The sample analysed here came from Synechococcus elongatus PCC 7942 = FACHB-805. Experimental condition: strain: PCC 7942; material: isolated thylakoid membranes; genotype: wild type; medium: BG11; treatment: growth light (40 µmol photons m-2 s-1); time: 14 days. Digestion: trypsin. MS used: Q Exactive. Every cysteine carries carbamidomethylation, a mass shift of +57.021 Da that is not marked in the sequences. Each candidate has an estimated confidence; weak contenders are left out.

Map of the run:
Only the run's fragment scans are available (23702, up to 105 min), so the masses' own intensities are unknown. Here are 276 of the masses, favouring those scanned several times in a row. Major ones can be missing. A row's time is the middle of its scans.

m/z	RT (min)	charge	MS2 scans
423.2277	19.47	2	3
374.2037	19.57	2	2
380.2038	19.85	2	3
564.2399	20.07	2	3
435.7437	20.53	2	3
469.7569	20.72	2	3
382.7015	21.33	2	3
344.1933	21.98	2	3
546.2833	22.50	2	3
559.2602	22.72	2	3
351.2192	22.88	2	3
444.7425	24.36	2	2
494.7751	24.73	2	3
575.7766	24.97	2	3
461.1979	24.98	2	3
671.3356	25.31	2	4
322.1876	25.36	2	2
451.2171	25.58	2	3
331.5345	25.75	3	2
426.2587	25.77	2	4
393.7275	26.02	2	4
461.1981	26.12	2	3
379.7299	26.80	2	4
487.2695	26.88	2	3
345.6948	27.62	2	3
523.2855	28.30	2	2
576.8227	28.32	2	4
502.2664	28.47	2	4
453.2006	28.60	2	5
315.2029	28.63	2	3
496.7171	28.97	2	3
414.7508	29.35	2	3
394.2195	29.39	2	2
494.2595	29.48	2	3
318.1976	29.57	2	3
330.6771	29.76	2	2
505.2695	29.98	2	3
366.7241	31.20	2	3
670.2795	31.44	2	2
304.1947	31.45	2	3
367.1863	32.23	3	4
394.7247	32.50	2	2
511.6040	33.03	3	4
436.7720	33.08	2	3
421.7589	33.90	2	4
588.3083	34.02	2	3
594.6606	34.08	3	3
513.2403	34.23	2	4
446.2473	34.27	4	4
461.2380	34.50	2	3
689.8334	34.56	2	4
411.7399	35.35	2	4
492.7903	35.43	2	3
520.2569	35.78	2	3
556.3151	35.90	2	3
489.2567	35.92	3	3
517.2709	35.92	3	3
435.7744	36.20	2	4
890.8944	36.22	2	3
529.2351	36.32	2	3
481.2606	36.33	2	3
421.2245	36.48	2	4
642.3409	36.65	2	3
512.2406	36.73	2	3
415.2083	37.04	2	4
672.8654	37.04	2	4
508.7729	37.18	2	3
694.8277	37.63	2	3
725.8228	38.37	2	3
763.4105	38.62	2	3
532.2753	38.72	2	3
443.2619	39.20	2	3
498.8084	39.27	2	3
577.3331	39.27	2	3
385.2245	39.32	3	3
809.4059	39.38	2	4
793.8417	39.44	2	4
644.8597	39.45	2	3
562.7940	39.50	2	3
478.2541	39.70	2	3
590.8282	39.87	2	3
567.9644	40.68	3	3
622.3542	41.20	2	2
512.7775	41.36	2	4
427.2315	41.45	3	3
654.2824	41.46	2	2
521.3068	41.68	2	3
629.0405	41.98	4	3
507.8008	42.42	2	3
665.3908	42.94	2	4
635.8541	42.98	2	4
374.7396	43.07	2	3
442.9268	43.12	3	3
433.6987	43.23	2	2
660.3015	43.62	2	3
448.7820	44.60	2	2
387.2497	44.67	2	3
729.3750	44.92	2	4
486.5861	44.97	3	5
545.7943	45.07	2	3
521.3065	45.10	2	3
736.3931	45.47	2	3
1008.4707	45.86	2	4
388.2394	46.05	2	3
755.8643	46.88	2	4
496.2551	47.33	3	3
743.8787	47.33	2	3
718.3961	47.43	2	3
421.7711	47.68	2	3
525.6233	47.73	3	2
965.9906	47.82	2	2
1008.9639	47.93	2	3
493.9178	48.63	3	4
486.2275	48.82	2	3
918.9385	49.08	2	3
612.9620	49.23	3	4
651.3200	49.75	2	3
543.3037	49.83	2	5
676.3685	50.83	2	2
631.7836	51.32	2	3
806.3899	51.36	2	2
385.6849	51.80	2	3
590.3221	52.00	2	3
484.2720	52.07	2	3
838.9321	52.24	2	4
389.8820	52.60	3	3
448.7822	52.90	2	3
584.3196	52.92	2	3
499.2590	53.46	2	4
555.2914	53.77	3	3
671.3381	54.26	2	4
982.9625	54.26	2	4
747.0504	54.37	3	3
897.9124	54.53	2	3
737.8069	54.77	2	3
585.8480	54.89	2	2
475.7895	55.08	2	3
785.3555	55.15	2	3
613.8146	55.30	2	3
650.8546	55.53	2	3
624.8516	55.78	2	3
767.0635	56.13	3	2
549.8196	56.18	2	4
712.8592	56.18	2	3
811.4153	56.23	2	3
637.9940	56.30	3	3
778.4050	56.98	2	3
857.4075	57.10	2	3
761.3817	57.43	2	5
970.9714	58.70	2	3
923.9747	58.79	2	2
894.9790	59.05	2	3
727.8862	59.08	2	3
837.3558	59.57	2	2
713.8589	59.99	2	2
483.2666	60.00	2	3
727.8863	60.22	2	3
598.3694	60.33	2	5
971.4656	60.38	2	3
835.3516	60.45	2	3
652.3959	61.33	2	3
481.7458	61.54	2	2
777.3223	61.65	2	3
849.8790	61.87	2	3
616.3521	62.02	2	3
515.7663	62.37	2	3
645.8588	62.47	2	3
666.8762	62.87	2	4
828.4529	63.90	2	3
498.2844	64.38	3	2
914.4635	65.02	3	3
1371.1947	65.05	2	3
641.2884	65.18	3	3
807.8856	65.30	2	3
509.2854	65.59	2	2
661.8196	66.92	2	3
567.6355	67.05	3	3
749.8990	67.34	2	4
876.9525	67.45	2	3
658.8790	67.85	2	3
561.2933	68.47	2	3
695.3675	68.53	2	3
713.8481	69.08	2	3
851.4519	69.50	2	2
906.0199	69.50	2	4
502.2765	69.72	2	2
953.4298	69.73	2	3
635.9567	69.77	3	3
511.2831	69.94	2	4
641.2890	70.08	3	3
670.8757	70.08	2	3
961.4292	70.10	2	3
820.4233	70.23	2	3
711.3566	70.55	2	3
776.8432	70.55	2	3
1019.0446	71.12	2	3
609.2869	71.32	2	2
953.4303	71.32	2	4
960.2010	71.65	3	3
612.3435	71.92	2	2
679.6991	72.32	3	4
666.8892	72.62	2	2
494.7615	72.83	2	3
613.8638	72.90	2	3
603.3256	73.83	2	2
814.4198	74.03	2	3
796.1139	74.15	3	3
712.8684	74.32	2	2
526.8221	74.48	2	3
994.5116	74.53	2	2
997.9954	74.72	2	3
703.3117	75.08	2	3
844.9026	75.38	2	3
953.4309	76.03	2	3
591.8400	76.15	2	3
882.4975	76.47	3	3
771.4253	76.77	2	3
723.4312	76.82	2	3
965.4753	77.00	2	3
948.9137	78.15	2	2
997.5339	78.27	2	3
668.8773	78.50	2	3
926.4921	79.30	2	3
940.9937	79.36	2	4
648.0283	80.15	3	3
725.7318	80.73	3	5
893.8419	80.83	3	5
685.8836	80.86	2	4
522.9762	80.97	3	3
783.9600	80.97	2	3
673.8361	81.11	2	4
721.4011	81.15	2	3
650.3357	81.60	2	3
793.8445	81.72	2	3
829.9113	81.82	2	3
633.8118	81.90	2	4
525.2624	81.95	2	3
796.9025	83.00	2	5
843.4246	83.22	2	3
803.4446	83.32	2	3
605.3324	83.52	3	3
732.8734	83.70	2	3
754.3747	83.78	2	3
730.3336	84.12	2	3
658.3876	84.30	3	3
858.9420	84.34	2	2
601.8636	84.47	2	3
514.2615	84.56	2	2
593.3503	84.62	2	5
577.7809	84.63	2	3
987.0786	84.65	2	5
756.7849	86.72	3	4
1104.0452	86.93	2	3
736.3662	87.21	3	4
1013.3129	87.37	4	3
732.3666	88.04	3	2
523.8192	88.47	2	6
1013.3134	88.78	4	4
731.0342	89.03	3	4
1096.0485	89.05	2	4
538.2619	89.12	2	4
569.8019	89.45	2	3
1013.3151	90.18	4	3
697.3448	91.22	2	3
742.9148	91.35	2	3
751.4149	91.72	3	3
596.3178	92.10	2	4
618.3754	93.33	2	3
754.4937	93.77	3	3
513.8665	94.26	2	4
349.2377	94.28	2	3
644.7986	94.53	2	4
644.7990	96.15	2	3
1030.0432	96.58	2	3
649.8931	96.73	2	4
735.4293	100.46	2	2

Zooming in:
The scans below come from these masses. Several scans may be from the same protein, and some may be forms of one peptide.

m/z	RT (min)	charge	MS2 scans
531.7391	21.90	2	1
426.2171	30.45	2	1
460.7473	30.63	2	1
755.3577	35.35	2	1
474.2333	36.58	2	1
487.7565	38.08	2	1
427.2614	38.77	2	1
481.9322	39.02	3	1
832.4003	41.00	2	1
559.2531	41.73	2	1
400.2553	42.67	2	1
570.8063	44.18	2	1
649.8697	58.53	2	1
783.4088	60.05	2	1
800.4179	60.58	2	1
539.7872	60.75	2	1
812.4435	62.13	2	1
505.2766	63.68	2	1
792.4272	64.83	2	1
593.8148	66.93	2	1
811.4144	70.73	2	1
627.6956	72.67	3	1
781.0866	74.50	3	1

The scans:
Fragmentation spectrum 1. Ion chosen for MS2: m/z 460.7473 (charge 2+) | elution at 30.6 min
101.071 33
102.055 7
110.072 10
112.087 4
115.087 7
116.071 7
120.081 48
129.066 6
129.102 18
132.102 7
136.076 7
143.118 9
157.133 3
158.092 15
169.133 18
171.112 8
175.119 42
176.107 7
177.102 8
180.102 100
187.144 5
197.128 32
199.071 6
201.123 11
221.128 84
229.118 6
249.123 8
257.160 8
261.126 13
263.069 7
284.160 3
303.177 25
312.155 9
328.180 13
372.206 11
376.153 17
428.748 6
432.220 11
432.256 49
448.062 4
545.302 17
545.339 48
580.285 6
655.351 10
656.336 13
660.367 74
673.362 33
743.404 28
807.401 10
Peak identities: 112.087 immonium R-NH3, 158.092 y1-NH3, 175.119 y1, 197.128 b2-CH4SO, 257.160 y2-NH3, 261.126 b2, 312.155 b3-CH4SO, 376.153 b3, 428.748 p-CH4SO^2, 432.256 y4, 545.339 y5, 660.367 y6, 743.404 y7-CH4SO, 807.401 y7
Assignment: LM[Oxidation]DIGTVR (confidence 99%)

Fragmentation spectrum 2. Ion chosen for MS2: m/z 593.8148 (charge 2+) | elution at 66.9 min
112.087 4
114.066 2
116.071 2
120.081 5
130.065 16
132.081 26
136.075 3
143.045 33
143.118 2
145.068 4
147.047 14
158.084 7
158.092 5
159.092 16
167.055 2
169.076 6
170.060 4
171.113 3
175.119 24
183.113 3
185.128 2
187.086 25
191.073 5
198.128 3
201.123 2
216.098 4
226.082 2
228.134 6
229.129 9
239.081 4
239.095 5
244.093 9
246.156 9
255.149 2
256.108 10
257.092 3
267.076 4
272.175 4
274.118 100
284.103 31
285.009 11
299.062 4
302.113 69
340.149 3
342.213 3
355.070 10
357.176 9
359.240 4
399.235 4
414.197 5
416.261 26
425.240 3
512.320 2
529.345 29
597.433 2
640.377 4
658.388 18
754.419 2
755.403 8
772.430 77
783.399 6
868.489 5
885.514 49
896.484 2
Peak identities: 112.087 immonium R-NH3, 143.118 internal LG-CO, 158.092 y1-NH3, 159.092 immonium W, 171.113 internal LG, 175.119 y1, 185.128 internal LA, 216.098 internal NE-CO, 226.082 internal NE-H2O, 228.134 internal IN, 229.129 y2-NH3, 244.093 internal NE, 246.156 y2, 274.118 a2, 284.103 b2-H2O, 302.113 b2, 342.213 y3-NH3, 357.176 internal INE, 359.240 y3, 399.235 y4-NH3, 414.197 internal NELG, 416.261 y4, 512.320 y5-NH3, 529.345 y5, 640.377 y6-H2O, 658.388 y6, 754.419 y7-H2O, 755.403 y7-NH3, 772.430 y7, 868.489 y8-NH3, 885.514 y8
Assignment: DWINELGLAR (confidence 99%)

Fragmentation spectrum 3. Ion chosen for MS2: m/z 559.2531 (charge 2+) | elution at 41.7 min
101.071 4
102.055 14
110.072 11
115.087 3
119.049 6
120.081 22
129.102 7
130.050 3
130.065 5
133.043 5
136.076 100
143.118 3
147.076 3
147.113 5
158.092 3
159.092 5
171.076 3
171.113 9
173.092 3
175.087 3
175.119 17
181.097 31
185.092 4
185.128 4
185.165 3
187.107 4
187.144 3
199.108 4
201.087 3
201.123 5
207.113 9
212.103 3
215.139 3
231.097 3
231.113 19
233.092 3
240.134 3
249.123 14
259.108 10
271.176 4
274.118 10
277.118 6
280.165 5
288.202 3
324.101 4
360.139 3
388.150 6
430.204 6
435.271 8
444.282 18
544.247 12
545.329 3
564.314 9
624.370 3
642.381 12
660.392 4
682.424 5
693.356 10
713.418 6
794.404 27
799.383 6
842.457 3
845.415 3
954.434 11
Peak identities: 102.055 immonium E, 120.081 immonium F, 133.043 immonium C(cam), 136.076 immonium Y, 158.092 y1-NH3, 175.119 y1, 271.176 y2-NH3, 288.202 y2, 324.101 b2, 360.139 internal TEE, 435.271 y3, 564.314 y4, 693.356 y5, 794.404 y6, 954.434 y7
Assignment: YCTEEFLR (confidence 99%)
Further peaks fit a co-eluting peptide: EFEAPTPSLK (2+, m/z 559.79): 147.113 y1, 277.118 b2, 444.282 y4, 545.329 y5, 642.381 y6, 713.418 y7, 842.457 y8

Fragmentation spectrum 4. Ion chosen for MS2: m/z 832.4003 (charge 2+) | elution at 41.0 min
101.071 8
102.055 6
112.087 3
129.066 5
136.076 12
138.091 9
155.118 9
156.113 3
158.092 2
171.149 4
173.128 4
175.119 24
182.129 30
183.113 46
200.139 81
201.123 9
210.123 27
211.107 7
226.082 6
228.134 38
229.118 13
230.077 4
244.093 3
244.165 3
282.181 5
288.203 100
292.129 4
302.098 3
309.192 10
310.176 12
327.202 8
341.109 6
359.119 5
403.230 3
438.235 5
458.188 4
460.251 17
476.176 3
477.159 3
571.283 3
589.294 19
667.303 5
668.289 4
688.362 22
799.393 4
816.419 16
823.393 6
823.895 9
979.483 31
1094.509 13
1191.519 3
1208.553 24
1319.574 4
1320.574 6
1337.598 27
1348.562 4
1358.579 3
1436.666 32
Peak identities: 101.071 a1, 102.055 immonium E, 112.087 immonium R-NH3, 136.076 immonium Y, 158.092 y1-NH3, 175.119 y1, 200.139 a2, 201.123 internal VE-CO, 210.123 b2-H2O, 211.107 b2-NH3, 226.082 internal EN-H2O, 228.134 b2, 229.118 internal VE, 230.077 internal ND, 244.093 internal EN, 288.203 y2, 292.129 internal YQ, 302.098 internal EGD, 309.192 b3-H2O, 310.176 b3-NH3, 327.202 b3, 341.109 internal END-H2O, 359.119 internal END, 403.230 y3, 438.235 b4-H2O, 458.188 internal VEND, 460.251 y4, 571.283 y5-H2O, 589.294 y5, 667.303 b6-H2O, 668.289 b6-NH3, 688.362 y6, 799.393 y7-NH3, 816.419 y7, 823.393 p-H2O^2, 823.895 p-H2O^2+i, 979.483 y8, 1094.509 y9, 1191.519 y10-NH3, 1208.553 y10, 1319.574 y11-H2O, 1320.574 y11-NH3, 1337.598 y11, 1358.579 b12-H2O, 1436.666 y12
Assignment: QVVENDYQVEGDLR (confidence 99%)

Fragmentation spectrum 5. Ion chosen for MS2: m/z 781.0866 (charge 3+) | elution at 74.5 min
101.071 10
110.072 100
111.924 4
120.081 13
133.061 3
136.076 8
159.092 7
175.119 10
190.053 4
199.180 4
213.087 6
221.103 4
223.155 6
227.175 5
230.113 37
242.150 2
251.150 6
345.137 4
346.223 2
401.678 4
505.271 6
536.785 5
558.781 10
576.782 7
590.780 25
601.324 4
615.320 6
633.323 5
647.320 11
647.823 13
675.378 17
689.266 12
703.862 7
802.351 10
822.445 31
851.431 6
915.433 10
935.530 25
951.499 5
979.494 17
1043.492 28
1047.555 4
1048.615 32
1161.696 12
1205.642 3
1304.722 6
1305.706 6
Peak identities: 101.071 immonium Q, 110.072 immonium H, 120.081 immonium F, 175.119 y1, 190.053 b1, 199.180 internal LL-CO, 223.155 internal HL-CO, 227.175 internal LL, 242.150 internal LQ, 251.150 internal HL, 345.137 b5^2, 401.678 b6^2, 505.271 y5, 590.780 b9^2, 601.324 y6-NH3, 647.320 b10^2, 647.823 b10^2+i, 675.378 y7, 689.266 b5, 703.862 b11^2, 802.351 b6, 822.445 y8, 851.431 b7-CH4SO, 915.433 b7, 935.530 y9, 979.494 b8-CH4SO, 1043.492 b8, 1048.615 y10, 1161.696 y11
Assignment: [Acetyl]-M[Oxidation]DRNNLLQHLLIFGIGTTAR (confidence 99%)

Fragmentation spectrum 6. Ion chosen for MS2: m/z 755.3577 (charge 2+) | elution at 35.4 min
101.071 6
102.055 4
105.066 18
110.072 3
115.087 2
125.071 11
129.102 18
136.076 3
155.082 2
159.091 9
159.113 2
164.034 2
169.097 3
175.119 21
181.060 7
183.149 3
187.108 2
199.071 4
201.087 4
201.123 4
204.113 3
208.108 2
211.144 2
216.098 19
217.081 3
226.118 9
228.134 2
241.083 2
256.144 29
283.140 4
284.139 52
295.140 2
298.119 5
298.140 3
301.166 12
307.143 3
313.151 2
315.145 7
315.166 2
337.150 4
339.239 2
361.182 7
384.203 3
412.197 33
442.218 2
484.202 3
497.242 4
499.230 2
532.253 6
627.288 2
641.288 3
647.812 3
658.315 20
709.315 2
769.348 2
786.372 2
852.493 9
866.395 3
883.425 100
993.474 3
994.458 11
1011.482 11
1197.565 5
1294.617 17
Peak identities: 101.071 immonium Q, 102.055 immonium E, 159.091 immonium W, 169.097 internal PA, 175.119 y1, 199.071 b2-NH3, 201.087 internal AE, 216.098 b2, 226.118 internal QP, 256.144 internal PW-CO, 284.139 internal PW, 295.140 b3-H2O, 298.140 internal PAE, 313.151 b3, 315.145 internal WQ, 361.182 y3, 412.197 internal QPW, 442.218 y8^2, 484.202 internal PAEAD, 497.242 y9-H2O^2, 499.230 b4, 627.288 b5, 641.288 y6-NH3, 647.812 y11^2, 658.315 y6, 769.348 y7-NH3, 786.372 y7, 866.395 y8-NH3, 883.425 y8, 993.474 y9-H2O, 994.458 y9-NH3, 1011.482 y9, 1197.565 y10, 1294.617 y11
Assignment: SQPWQPQPAEADR (confidence 99%)

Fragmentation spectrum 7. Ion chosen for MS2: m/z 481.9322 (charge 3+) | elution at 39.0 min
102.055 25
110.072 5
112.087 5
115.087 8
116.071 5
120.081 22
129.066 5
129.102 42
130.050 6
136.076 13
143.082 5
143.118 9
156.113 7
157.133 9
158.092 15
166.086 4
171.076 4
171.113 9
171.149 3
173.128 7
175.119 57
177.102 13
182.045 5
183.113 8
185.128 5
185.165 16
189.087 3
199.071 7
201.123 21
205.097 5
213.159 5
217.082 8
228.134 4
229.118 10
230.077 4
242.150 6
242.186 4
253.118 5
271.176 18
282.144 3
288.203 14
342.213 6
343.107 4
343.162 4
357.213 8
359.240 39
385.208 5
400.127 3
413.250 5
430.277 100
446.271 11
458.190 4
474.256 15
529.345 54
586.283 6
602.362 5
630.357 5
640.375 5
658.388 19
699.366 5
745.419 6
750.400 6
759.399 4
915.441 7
Peak identities: 102.055 immonium E, 112.087 immonium R-NH3, 115.087 internal AA-CO, 143.082 internal AA, 143.118 internal VA-CO, 157.133 internal AL-CO, 158.092 y1-NH3, 171.113 internal VA, 175.119 y1, 185.128 internal AL, 189.087 internal SE-CO, 199.071 internal SE-H2O, 201.123 internal DL-CO, 217.082 internal SE, 228.134 internal LN, 229.118 internal DL, 230.077 internal ND, 242.150 internal VAA, 242.186 b2, 271.176 y2-NH3, 288.203 y2, 342.213 y3-NH3, 343.162 internal DLN, 357.213 b3, 359.240 y3, 413.250 y4-NH3, 430.277 y4, 458.190 internal DLND, 529.345 y5, 640.375 y6-H2O, 658.388 y6, 699.366 b6, 745.419 y7, 915.441 b8
Assignment: IKDLNDSEVAALR (confidence 95%)

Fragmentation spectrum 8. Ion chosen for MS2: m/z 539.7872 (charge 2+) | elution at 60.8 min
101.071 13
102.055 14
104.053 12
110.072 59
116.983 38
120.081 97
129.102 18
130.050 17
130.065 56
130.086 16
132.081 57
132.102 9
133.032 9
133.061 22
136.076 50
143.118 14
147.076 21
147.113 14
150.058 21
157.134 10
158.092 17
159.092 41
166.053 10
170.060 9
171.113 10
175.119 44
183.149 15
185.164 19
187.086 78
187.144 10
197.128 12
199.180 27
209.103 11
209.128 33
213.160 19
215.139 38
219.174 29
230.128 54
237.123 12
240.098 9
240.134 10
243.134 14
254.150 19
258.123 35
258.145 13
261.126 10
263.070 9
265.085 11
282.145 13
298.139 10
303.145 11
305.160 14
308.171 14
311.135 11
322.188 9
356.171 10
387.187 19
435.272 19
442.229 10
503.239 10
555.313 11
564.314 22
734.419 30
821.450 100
Peak identities: 102.055 immonium E, 120.081 immonium F, 158.092 y1-NH3, 159.092 immonium W, 175.119 y1, 230.128 a2, 240.134 internal SGL-H2O, 258.123 b2, 258.145 internal SGL, 305.160 y2-NH3, 322.188 y2, 387.187 internal SGLE, 435.272 y3, 564.314 y4, 734.419 y6, 821.450 y7
Assignment: AWSGLEIFR (confidence 99%)

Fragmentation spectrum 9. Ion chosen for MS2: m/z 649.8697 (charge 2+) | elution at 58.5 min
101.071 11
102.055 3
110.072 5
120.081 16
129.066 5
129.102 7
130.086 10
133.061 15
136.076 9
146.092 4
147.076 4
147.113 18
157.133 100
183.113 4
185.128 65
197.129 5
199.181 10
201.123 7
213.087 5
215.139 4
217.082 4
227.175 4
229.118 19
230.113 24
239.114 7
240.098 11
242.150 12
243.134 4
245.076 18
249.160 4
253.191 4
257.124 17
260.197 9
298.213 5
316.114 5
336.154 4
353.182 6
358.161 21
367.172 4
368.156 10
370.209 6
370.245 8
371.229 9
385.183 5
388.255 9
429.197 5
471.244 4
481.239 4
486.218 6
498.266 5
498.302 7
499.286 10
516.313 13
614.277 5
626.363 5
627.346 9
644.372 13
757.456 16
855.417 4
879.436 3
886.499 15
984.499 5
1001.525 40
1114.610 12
Peak identities: 101.071 immonium Q, 102.055 immonium E, 129.102 y1-H2O, 130.086 y1-NH3, 147.113 y1, 157.133 a2, 185.128 b2, 199.181 internal LI-CO, 201.123 internal ID-CO, 215.139 internal EL-CO, 217.082 internal DE-CO, 227.175 internal LI, 229.118 internal ID, 242.150 internal LQ, 243.134 internal EL, 245.076 internal DE, 257.124 internal QQ, 260.197 y2, 298.213 b3, 358.161 internal IDE, 370.209 internal LQQ, 370.245 y3-H2O, 371.229 y3-NH3, 385.183 internal QQQ, 388.255 y3, 471.244 internal LIDE, 486.218 internal DELQ, 498.266 internal LQQQ, 498.302 y4-H2O, 499.286 y4-NH3, 516.313 y4, 627.346 y5-NH3, 644.372 y5, 757.456 y6, 886.499 y7, 984.499 y8-NH3, 1001.525 y8, 1114.610 y9
Assignment: ALIDELQQQLK (confidence 99%)

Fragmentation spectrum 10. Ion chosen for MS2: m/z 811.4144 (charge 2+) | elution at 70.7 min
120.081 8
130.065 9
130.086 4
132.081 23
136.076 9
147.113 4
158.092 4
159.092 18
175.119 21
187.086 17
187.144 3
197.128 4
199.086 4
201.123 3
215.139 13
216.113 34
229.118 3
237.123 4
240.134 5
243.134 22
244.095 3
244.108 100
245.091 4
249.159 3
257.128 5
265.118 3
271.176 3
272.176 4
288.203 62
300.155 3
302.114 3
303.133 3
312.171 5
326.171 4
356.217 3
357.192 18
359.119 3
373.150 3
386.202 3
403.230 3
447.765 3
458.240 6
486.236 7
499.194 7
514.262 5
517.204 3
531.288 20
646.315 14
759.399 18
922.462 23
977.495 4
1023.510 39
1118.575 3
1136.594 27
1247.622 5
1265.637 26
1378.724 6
Peak identities: 136.076 immonium Y, 158.092 y1-NH3, 159.092 immonium W, 175.119 y1, 187.144 internal LT-CO, 197.128 internal LT-H2O, 201.123 internal LD-CO, 215.139 internal LT, 216.113 a2, 229.118 internal LD, 237.123 internal TY-CO, 243.134 internal IE, 244.095 internal DQ, 244.108 b2, 265.118 internal TY, 271.176 y2-NH3, 288.203 y2, 356.217 internal IEL, 357.192 b3, 359.119 internal DQD, 386.202 y3-NH3, 403.230 y3, 458.240 a4, 486.236 b4, 514.262 y4-NH3, 531.288 y4, 646.315 y5, 759.399 y6, 922.462 y7, 1023.510 y8, 1118.575 y9-H2O, 1136.594 y9, 1247.622 y10-H2O, 1265.637 y10, 1378.724 y11
Assignment: GWIELTYLDQDLR (confidence 99%)

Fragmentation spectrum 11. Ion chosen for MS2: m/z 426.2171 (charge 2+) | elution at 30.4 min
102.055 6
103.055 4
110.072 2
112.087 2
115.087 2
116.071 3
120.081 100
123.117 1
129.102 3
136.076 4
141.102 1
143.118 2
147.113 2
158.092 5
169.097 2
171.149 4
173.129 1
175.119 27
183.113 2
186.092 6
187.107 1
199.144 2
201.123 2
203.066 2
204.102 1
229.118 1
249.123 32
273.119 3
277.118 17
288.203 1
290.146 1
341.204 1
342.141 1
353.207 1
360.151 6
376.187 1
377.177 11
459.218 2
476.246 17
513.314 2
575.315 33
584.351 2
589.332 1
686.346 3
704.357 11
Peak identities: 102.055 immonium E, 112.087 immonium R-NH3, 120.081 immonium F, 158.092 y1-NH3, 169.097 internal VS-H2O, 171.149 internal VV-CO, 175.119 y1, 187.107 internal VS, 199.144 internal VV, 201.123 internal EV-CO, 203.066 internal SD, 229.118 internal EV, 249.123 a2, 273.119 y2-NH3, 277.118 b2, 290.146 y2, 360.151 y3-NH3, 376.187 b3, 377.177 y3, 459.218 y4-NH3, 476.246 y4, 575.315 y5, 686.346 y6-H2O, 704.357 y6
Assignment: FEVVSDR (confidence 99%)

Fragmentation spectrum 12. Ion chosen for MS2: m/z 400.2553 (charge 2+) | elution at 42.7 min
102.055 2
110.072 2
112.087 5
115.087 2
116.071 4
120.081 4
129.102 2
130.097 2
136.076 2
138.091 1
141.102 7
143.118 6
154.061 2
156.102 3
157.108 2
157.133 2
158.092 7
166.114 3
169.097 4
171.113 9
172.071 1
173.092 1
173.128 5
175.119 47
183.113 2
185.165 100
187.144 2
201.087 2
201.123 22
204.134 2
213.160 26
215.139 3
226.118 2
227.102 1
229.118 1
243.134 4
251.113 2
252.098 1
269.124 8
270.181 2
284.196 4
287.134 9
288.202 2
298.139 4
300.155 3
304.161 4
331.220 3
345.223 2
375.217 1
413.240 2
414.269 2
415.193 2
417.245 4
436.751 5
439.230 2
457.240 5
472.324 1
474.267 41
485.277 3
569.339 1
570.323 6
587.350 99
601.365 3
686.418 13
Peak identities: 102.055 immonium E, 112.087 immonium R-NH3, 143.118 internal LG-CO, 157.108 y1-H2O, 158.092 y1-NH3, 171.113 internal LG, 175.119 y1, 185.165 a2, 213.160 b2, 215.139 internal LE-CO, 243.134 internal LE, 270.181 internal VLG, 284.196 internal LGL, 287.134 y2-NH3, 300.155 internal GLE, 304.161 y2, 413.240 internal LGLE, 417.245 y3, 457.240 y4-NH3, 474.267 y4, 569.339 y5-H2O, 570.323 y5-NH3, 587.350 y5, 686.418 y6
Assignment: LVLGLER (confidence 99%)

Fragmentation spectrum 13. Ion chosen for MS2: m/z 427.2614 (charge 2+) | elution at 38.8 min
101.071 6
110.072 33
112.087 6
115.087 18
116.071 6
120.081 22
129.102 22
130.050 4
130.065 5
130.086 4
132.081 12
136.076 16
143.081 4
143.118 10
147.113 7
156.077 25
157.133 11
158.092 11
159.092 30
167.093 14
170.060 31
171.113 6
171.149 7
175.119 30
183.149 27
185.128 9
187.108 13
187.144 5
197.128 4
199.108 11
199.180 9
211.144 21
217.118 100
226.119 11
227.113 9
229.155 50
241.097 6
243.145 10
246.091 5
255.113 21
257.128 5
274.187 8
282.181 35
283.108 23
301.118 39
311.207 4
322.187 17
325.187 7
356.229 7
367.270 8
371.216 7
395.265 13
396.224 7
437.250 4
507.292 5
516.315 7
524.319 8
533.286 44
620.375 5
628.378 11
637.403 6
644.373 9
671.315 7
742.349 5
Peak identities: none made
Assignment: no confident match

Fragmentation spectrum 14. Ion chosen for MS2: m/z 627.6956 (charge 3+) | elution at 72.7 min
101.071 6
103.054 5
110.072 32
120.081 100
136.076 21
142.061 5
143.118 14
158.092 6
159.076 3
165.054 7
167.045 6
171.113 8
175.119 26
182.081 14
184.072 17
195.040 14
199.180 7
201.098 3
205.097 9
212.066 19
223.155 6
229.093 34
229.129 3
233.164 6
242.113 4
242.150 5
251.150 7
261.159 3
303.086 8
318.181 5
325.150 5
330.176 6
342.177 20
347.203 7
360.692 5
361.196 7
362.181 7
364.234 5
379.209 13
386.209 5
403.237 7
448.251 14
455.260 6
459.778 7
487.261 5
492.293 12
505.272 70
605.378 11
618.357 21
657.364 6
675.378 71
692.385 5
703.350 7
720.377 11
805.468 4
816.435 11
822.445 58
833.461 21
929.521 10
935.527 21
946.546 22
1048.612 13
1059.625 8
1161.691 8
Compared with scan 5, this peptide measures about 460.17 Da lighter. The peaks in common include that scan's y1, y5, y7, y8, y9, y10 and y11. Moved by the same mass, divided by the ion's charge: scan 5's b5 to 229.093 (b2 here), b6 to 342.177 (b3 here), b7 to 455.260 (b4 here), b9^2 to 360.692 (b6^2 here).
Peak identities: 101.071 immonium Q, 110.072 immonium H, 120.081 immonium F, 143.118 internal GI-CO, 158.092 y1-NH3, 159.076 internal GT, 171.113 internal GI, 175.119 y1, 201.098 a2, 205.097 internal FG, 212.066 b2-NH3, 223.155 internal HL-CO, 229.093 b2, 229.129 y2-NH3, 233.164 internal IF-CO, 242.150 internal LQ, 251.150 internal HL, 261.159 internal IF, 318.181 internal IFG, 325.150 b3-NH3, 330.176 y3-NH3, 342.177 b3, 347.203 y3, 360.692 b6^2, 364.234 internal HLL, 379.209 internal LQH, 448.251 y4, 455.260 b4, 487.261 y5-H2O, 492.293 internal LLQH, 505.272 y5, 618.357 y6, 657.364 y7-H2O, 675.378 y7, 692.385 a6, 703.350 b6-NH3, 720.377 b6, 805.468 a7, 816.435 b7-NH3, 822.445 y8, 833.461 b7, 929.521 b8-NH3, 935.527 y9, 946.546 b8, 1048.612 y10, 1059.625 b9, 1161.691 y11
Assignment: NNLLQHLLIFGIGTTAR (confidence 99%)

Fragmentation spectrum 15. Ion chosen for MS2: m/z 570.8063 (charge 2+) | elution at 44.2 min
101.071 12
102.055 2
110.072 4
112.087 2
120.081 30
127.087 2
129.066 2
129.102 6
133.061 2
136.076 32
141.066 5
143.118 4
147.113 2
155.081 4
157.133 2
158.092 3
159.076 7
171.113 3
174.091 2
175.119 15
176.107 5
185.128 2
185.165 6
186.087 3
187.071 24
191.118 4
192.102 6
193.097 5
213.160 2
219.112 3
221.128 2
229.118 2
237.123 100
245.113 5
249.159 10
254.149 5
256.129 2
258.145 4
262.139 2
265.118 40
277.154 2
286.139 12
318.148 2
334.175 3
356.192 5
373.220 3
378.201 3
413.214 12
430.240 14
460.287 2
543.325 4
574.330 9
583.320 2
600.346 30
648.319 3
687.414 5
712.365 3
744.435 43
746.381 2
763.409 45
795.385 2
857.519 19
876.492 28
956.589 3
Peak identities: 112.087 immonium R-NH3, 127.087 internal GP-CO, 136.076 immonium Y, 143.118 internal GI-CO, 155.081 internal GP, 158.092 y1-NH3, 171.113 internal GI, 175.119 y1, 237.123 a2, 249.159 internal YI-CO, 256.129 internal GPT, 265.118 b2, 277.154 internal YI, 334.175 internal IYG, 356.192 y3-NH3, 373.220 y3, 378.201 b3, 413.214 y4-NH3, 430.240 y4, 543.325 y5, 583.320 y6-NH3, 600.346 y6, 746.381 y7-NH3, 763.409 y7, 876.492 y8
Assignment: TYIYGIGPTR (confidence 99%)

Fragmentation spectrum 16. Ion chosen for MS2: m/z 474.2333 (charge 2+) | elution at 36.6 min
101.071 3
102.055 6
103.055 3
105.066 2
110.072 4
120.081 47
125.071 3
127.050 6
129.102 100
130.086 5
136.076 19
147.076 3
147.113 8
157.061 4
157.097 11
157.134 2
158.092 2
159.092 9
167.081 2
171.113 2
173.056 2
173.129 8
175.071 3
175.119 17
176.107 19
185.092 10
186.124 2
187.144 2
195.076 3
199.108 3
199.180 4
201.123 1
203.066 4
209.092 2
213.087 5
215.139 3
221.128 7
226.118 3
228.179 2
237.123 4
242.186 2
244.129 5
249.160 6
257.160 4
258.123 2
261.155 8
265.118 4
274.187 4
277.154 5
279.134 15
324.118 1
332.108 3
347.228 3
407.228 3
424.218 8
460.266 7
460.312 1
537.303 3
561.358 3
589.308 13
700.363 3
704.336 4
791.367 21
Peak identities: 102.055 immonium E, 129.102 a2, 157.097 b2, 158.092 y1-NH3, 159.092 immonium W, 175.071 internal SD-CO, 175.119 y1, 203.066 internal SD, 226.118 b3-H2O, 244.129 b3, 257.160 y2-NH3, 274.187 y2, 332.108 internal SDE, 460.266 y3, 589.308 y4, 704.336 y5, 791.367 y6
Assignment: GVSDEWVR (confidence 99%)

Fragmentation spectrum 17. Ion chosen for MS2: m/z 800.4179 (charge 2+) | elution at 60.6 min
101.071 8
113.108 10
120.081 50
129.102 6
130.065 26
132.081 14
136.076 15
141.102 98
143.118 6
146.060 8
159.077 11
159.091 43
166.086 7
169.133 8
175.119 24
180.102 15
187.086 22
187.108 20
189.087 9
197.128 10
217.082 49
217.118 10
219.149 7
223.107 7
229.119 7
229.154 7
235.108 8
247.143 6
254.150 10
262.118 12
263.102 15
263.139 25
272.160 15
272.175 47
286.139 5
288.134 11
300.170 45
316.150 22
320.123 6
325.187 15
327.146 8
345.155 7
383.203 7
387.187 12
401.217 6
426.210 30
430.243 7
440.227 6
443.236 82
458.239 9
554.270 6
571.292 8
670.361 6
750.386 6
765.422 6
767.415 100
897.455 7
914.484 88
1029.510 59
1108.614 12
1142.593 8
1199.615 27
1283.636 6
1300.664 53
Peak identities: 101.071 immonium Q, 120.081 immonium F, 159.077 internal TG, 159.091 immonium W, 169.133 internal PV-CO, 175.119 y1, 197.128 internal PV, 229.119 internal ID, 235.108 internal DF-CO, 254.150 internal TGI-H2O, 263.102 internal DF, 272.160 internal TGI, 272.175 a2, 286.139 internal GID, 288.134 internal WT, 300.170 b2, 325.187 internal PVQ, 327.146 internal WTG-H2O, 345.155 internal WTG, 383.203 b3-H2O, 387.187 internal TGID, 401.217 b3, 426.210 y4-NH3, 430.243 a4, 440.227 b4-H2O, 443.236 y4, 458.239 b4, 554.270 y5-NH3, 571.292 y5, 670.361 y6, 750.386 y7-NH3, 767.415 y7, 897.455 y8-NH3, 914.484 y8, 1029.510 y9, 1142.593 y10, 1199.615 y11, 1283.636 y12-NH3, 1300.664 y12
Assignment: IWTGIDFPVQPGNR (confidence 99%)

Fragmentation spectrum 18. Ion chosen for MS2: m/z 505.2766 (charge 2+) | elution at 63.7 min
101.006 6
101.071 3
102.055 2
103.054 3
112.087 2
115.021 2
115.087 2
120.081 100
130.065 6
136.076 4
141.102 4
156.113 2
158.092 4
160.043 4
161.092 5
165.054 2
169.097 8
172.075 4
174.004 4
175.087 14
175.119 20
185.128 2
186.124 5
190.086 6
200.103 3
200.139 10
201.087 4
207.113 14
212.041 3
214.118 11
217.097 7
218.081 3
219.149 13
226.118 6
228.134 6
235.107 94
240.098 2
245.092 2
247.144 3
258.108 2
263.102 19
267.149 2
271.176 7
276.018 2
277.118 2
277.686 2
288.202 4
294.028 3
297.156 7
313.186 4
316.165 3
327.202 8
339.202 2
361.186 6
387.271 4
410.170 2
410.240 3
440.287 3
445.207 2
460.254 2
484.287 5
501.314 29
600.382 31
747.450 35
Peak identities: 112.087 immonium R-NH3, 120.081 immonium F, 158.092 y1-NH3, 175.119 y1, 186.124 internal VN-CO, 214.118 internal VN, 219.149 internal FV-CO, 235.107 a2, 245.092 b2-H2O, 247.144 internal FV, 263.102 b2, 271.176 y2-NH3, 288.202 y2, 313.186 internal VNV, 327.202 internal NVL, 361.186 internal FVN, 387.271 y3, 410.170 b3, 460.254 internal FVNV, 484.287 y4-NH3, 501.314 y4, 600.382 y5, 747.450 y6
Assignment: DFFVNVLR (confidence 99%)

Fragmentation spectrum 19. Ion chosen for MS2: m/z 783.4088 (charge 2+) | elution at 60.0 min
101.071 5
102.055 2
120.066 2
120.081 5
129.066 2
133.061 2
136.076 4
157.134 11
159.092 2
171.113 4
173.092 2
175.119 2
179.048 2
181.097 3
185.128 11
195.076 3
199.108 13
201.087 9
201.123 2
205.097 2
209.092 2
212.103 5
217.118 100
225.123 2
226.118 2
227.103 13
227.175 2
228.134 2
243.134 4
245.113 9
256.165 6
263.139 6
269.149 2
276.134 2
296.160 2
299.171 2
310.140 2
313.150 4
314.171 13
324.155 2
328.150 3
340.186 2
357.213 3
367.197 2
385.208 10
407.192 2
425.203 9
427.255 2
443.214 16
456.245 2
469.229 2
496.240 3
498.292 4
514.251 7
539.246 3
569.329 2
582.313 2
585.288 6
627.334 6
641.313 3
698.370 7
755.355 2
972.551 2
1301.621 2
Peak identities: 102.055 y1-H2O, 120.066 y1, 157.134 a2, 173.092 internal AE-CO, 185.128 b2, 199.108 y2-H2O, 201.087 internal AE, 209.092 internal PE-H2O, 212.103 internal NP, 217.118 y2, 225.123 internal EL-H2O, 227.103 internal PE, 228.134 internal IN, 243.134 internal EL, 256.165 b3, 296.160 internal PTP, 299.171 internal AIN, 313.150 internal NPT, 314.171 internal IAE, 324.155 internal PEP, 328.150 y3-H2O, 357.213 a4, 367.197 b4-H2O, 385.208 b4, 425.203 y4-H2O, 427.255 internal IAEL, 443.214 y4, 498.292 b5, 627.334 b6, 641.313 y6, 698.370 b7, 755.355 y7
Assignment: AIAELEAINPTPEPT (confidence 99%)

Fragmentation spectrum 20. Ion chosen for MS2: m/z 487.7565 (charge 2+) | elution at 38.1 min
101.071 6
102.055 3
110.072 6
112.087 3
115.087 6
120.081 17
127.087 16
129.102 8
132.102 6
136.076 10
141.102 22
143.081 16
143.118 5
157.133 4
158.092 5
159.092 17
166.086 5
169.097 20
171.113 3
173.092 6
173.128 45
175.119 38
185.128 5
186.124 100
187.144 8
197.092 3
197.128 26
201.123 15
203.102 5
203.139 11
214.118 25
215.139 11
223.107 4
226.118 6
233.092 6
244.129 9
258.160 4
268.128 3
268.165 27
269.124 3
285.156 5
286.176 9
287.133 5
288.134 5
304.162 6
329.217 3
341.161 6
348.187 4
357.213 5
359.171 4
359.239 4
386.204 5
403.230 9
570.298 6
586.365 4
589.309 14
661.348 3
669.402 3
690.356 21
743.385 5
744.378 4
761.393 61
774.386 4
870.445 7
Peak identities: 102.055 immonium E, 112.087 immonium R-NH3, 143.118 internal VA-CO, 158.092 y1-NH3, 159.092 immonium W, 171.113 internal VA, 173.092 internal AT, 175.119 y1, 186.124 a2, 197.092 b2-NH3, 214.118 b2, 268.128 b3-NH3, 285.156 b3, 287.133 y2-NH3, 288.134 internal TW, 304.162 y2, 341.161 internal ATW-H2O, 359.171 internal ATW, 386.204 b4, 403.230 y3, 589.309 y4, 690.356 y5, 743.385 y6-H2O, 761.393 y6
Assignment: NVATWVER (confidence 99%)

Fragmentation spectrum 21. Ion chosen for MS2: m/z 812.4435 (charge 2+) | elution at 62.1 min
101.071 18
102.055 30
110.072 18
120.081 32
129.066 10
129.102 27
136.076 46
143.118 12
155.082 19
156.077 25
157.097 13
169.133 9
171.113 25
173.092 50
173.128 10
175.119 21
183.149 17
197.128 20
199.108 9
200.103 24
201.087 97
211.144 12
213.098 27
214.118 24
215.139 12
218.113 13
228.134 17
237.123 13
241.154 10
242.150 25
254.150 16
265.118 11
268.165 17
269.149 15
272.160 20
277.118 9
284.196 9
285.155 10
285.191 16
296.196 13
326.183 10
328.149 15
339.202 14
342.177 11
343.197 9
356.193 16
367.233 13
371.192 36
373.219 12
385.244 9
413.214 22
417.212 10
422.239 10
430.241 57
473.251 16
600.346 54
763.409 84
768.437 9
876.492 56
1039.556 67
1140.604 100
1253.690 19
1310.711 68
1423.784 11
Relative to scan 15, this peptide measures about 483.27 Da heavier. Recurring here: that scan's y1, y3, y4, y6, y7 and y8.
Peak identities: 102.055 immonium E, 136.076 immonium Y, 143.118 internal IG-CO, 155.082 internal GP, 171.113 internal IG, 173.092 a2, 175.119 y1, 197.128 internal LT-H2O, 199.108 internal PT, 201.087 b2, 215.139 internal LT, 228.134 internal GIG, 237.123 internal TY-CO, 254.150 internal GLT-H2O, 265.118 internal TY, 268.165 internal IGP, 272.160 internal GLT, 284.196 internal IGL, 343.197 a4, 356.193 y3-NH3, 371.192 b4, 373.219 y3, 385.244 internal IGLT, 413.214 y4-NH3, 430.241 y4, 600.346 y6, 763.409 y7, 876.492 y8, 1039.556 y9, 1140.604 y10, 1253.690 y11, 1310.711 y12, 1423.784 y13
Assignment: AEIGLTYIYGIGPTR (confidence 99%)

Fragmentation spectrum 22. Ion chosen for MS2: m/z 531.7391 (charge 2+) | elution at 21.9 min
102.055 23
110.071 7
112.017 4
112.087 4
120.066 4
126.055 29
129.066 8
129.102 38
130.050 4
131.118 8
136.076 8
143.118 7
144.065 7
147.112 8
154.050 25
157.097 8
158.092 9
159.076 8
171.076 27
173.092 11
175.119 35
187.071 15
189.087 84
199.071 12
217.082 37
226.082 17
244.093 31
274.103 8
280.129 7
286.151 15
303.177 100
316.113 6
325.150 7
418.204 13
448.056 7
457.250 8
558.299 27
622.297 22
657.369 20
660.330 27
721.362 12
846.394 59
Peak identities: 102.055 immonium E, 112.087 immonium R-NH3, 158.092 y1-NH3, 159.076 internal EG-CO, 175.119 y1, 187.071 internal EG, 189.087 a2, 199.071 b2-H2O, 217.082 b2, 244.093 internal DQ, 274.103 b3, 286.151 y2-NH3, 303.177 y2, 316.113 internal EGE, 418.204 y3, 660.330 y5, 846.394 y7
Assignment: SEGEELDQR (confidence 95%)

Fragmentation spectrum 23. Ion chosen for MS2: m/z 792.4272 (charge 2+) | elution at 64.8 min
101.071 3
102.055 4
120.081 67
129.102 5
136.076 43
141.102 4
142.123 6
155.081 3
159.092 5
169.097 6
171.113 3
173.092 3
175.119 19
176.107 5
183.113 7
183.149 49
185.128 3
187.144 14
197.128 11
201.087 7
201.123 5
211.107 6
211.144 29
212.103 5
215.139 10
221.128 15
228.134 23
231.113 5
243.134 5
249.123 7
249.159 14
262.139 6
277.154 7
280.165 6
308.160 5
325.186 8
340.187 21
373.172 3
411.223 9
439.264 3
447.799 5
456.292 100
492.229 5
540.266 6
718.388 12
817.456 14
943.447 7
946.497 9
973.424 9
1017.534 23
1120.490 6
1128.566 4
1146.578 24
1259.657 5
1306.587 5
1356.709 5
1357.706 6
Peak identities: 102.055 immonium E, 120.081 immonium F, 141.102 internal PA-CO, 169.097 internal PA, 173.092 internal EA-CO, 175.119 y1, 183.149 internal PL-CO, 185.128 internal AL, 201.087 internal EA, 211.107 b2-NH3, 211.144 internal PL, 212.103 internal NP, 215.139 internal LE-CO, 228.134 b2, 243.134 internal LE, 308.160 b3-NH3, 325.186 b3, 340.187 internal PLE, 411.223 internal PLEA, 439.264 y4-NH3, 456.292 y4, 540.266 internal PLEAE, 718.388 y6, 817.456 y7, 946.497 y8, 1017.534 y9, 1128.566 b10, 1146.578 y10, 1259.657 y11, 1356.709 y12, 1357.706 y12+i
Assignment: LNPLEAEVFDPALR (confidence 99%)

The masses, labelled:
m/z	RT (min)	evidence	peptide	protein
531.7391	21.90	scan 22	SEGEELDQR	Phasin family protein (Q31KN4)
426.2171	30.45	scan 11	FEVVSDR	Plastid lipid-associated protein/fibrillin conserved domain-containing protein (Q31RY3)
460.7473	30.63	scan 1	LM[Oxidation]DIGTVR	rpsM
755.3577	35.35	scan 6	SQPWQPQPAEADR	Plastid lipid-associated protein/fibrillin conserved domain-containing protein (Q31RY3)
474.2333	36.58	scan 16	GVSDEWVR	Phasin family protein (Q31KN4)
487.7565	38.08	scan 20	NVATWVER	Plastid lipid-associated protein/fibrillin conserved domain-containing protein (Q31RY3)
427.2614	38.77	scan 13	unlabelled	-
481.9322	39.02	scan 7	IKDLNDSEVAALR	rpsM
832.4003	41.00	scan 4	QVVENDYQVEGDLR	rpsM
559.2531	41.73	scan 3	YCTEEFLR	Chaperon-like protein for quinone binding in photosystem II (Q31KG4)
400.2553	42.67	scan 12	LVLGLER	Plastid lipid-associated protein/fibrillin conserved domain-containing protein (Q31RY3)
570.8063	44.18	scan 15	TYIYGIGPTR	rpsM
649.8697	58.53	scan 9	ALIDELQQQLK	Phasin family protein (Q31KN4)
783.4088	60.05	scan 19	AIAELEAINPTPEPT	Plastid lipid-associated protein/fibrillin conserved domain-containing protein (Q31RY3)
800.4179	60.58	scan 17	IWTGIDFPVQPGNR	Plastid lipid-associated protein/fibrillin conserved domain-containing protein (Q31RY3)
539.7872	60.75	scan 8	AWSGLEIFR	Chaperon-like protein for quinone binding in photosystem II (Q31KG4)
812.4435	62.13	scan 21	AEIGLTYIYGIGPTR	rpsM
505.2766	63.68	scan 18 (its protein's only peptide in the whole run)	DFFVNVLR	DUF751 family protein (Q31RD1) (rests on one peptide)
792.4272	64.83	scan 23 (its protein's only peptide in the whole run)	LNPLEAEVFDPALR	GST N-terminal domain-containing protein (Q31Q66) (rests on one peptide)
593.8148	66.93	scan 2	DWINELGLAR	Phasin family protein (Q31KN4)
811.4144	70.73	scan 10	GWIELTYLDQDLR	Plastid lipid-associated protein/fibrillin conserved domain-containing protein (Q31RY3)
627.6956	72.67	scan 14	NNLLQHLLIFGIGTTAR	Phasin family protein (Q31KN4)
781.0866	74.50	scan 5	[Acetyl]-M[Oxidation]DRNNLLQHLLIFGIGTTAR	Phasin family protein (Q31KN4)

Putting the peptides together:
- Scans 1, 4, 7, 15 and 21: 5 peptides of Small ribosomal subunit protein uS13 (rpsM, Q31L28). These scans cover residues 15-29, 45-71 and 81-88 of its 125 residues.
- Scans 2, 5, 9, 14, 16 and 22: 6 peptides of Phasin family protein (Synpcc7942_2355, Q31KN4). These scans cover residues 1-20, 27-34, 45-64 and 71-80 of its 107 residues.
- Scans 3 and 8: 2 peptides of Chaperon-like protein for quinone binding in photosystem II (Synpcc7942_2425, Q31KG4). These scans cover residues 126-133 and 207-215 of its 320 residues.
- Scans 6, 10, 11, 12, 17, 19 and 20: 7 peptides of Plastid lipid-associated protein/fibrillin conserved domain-containing protein (Synpcc7942_0154, Q31RY3). These scans cover residues 20-32, 36-50, 116-122, 131-137, 143-150, 157-170 and 172-184 of its 205 residues.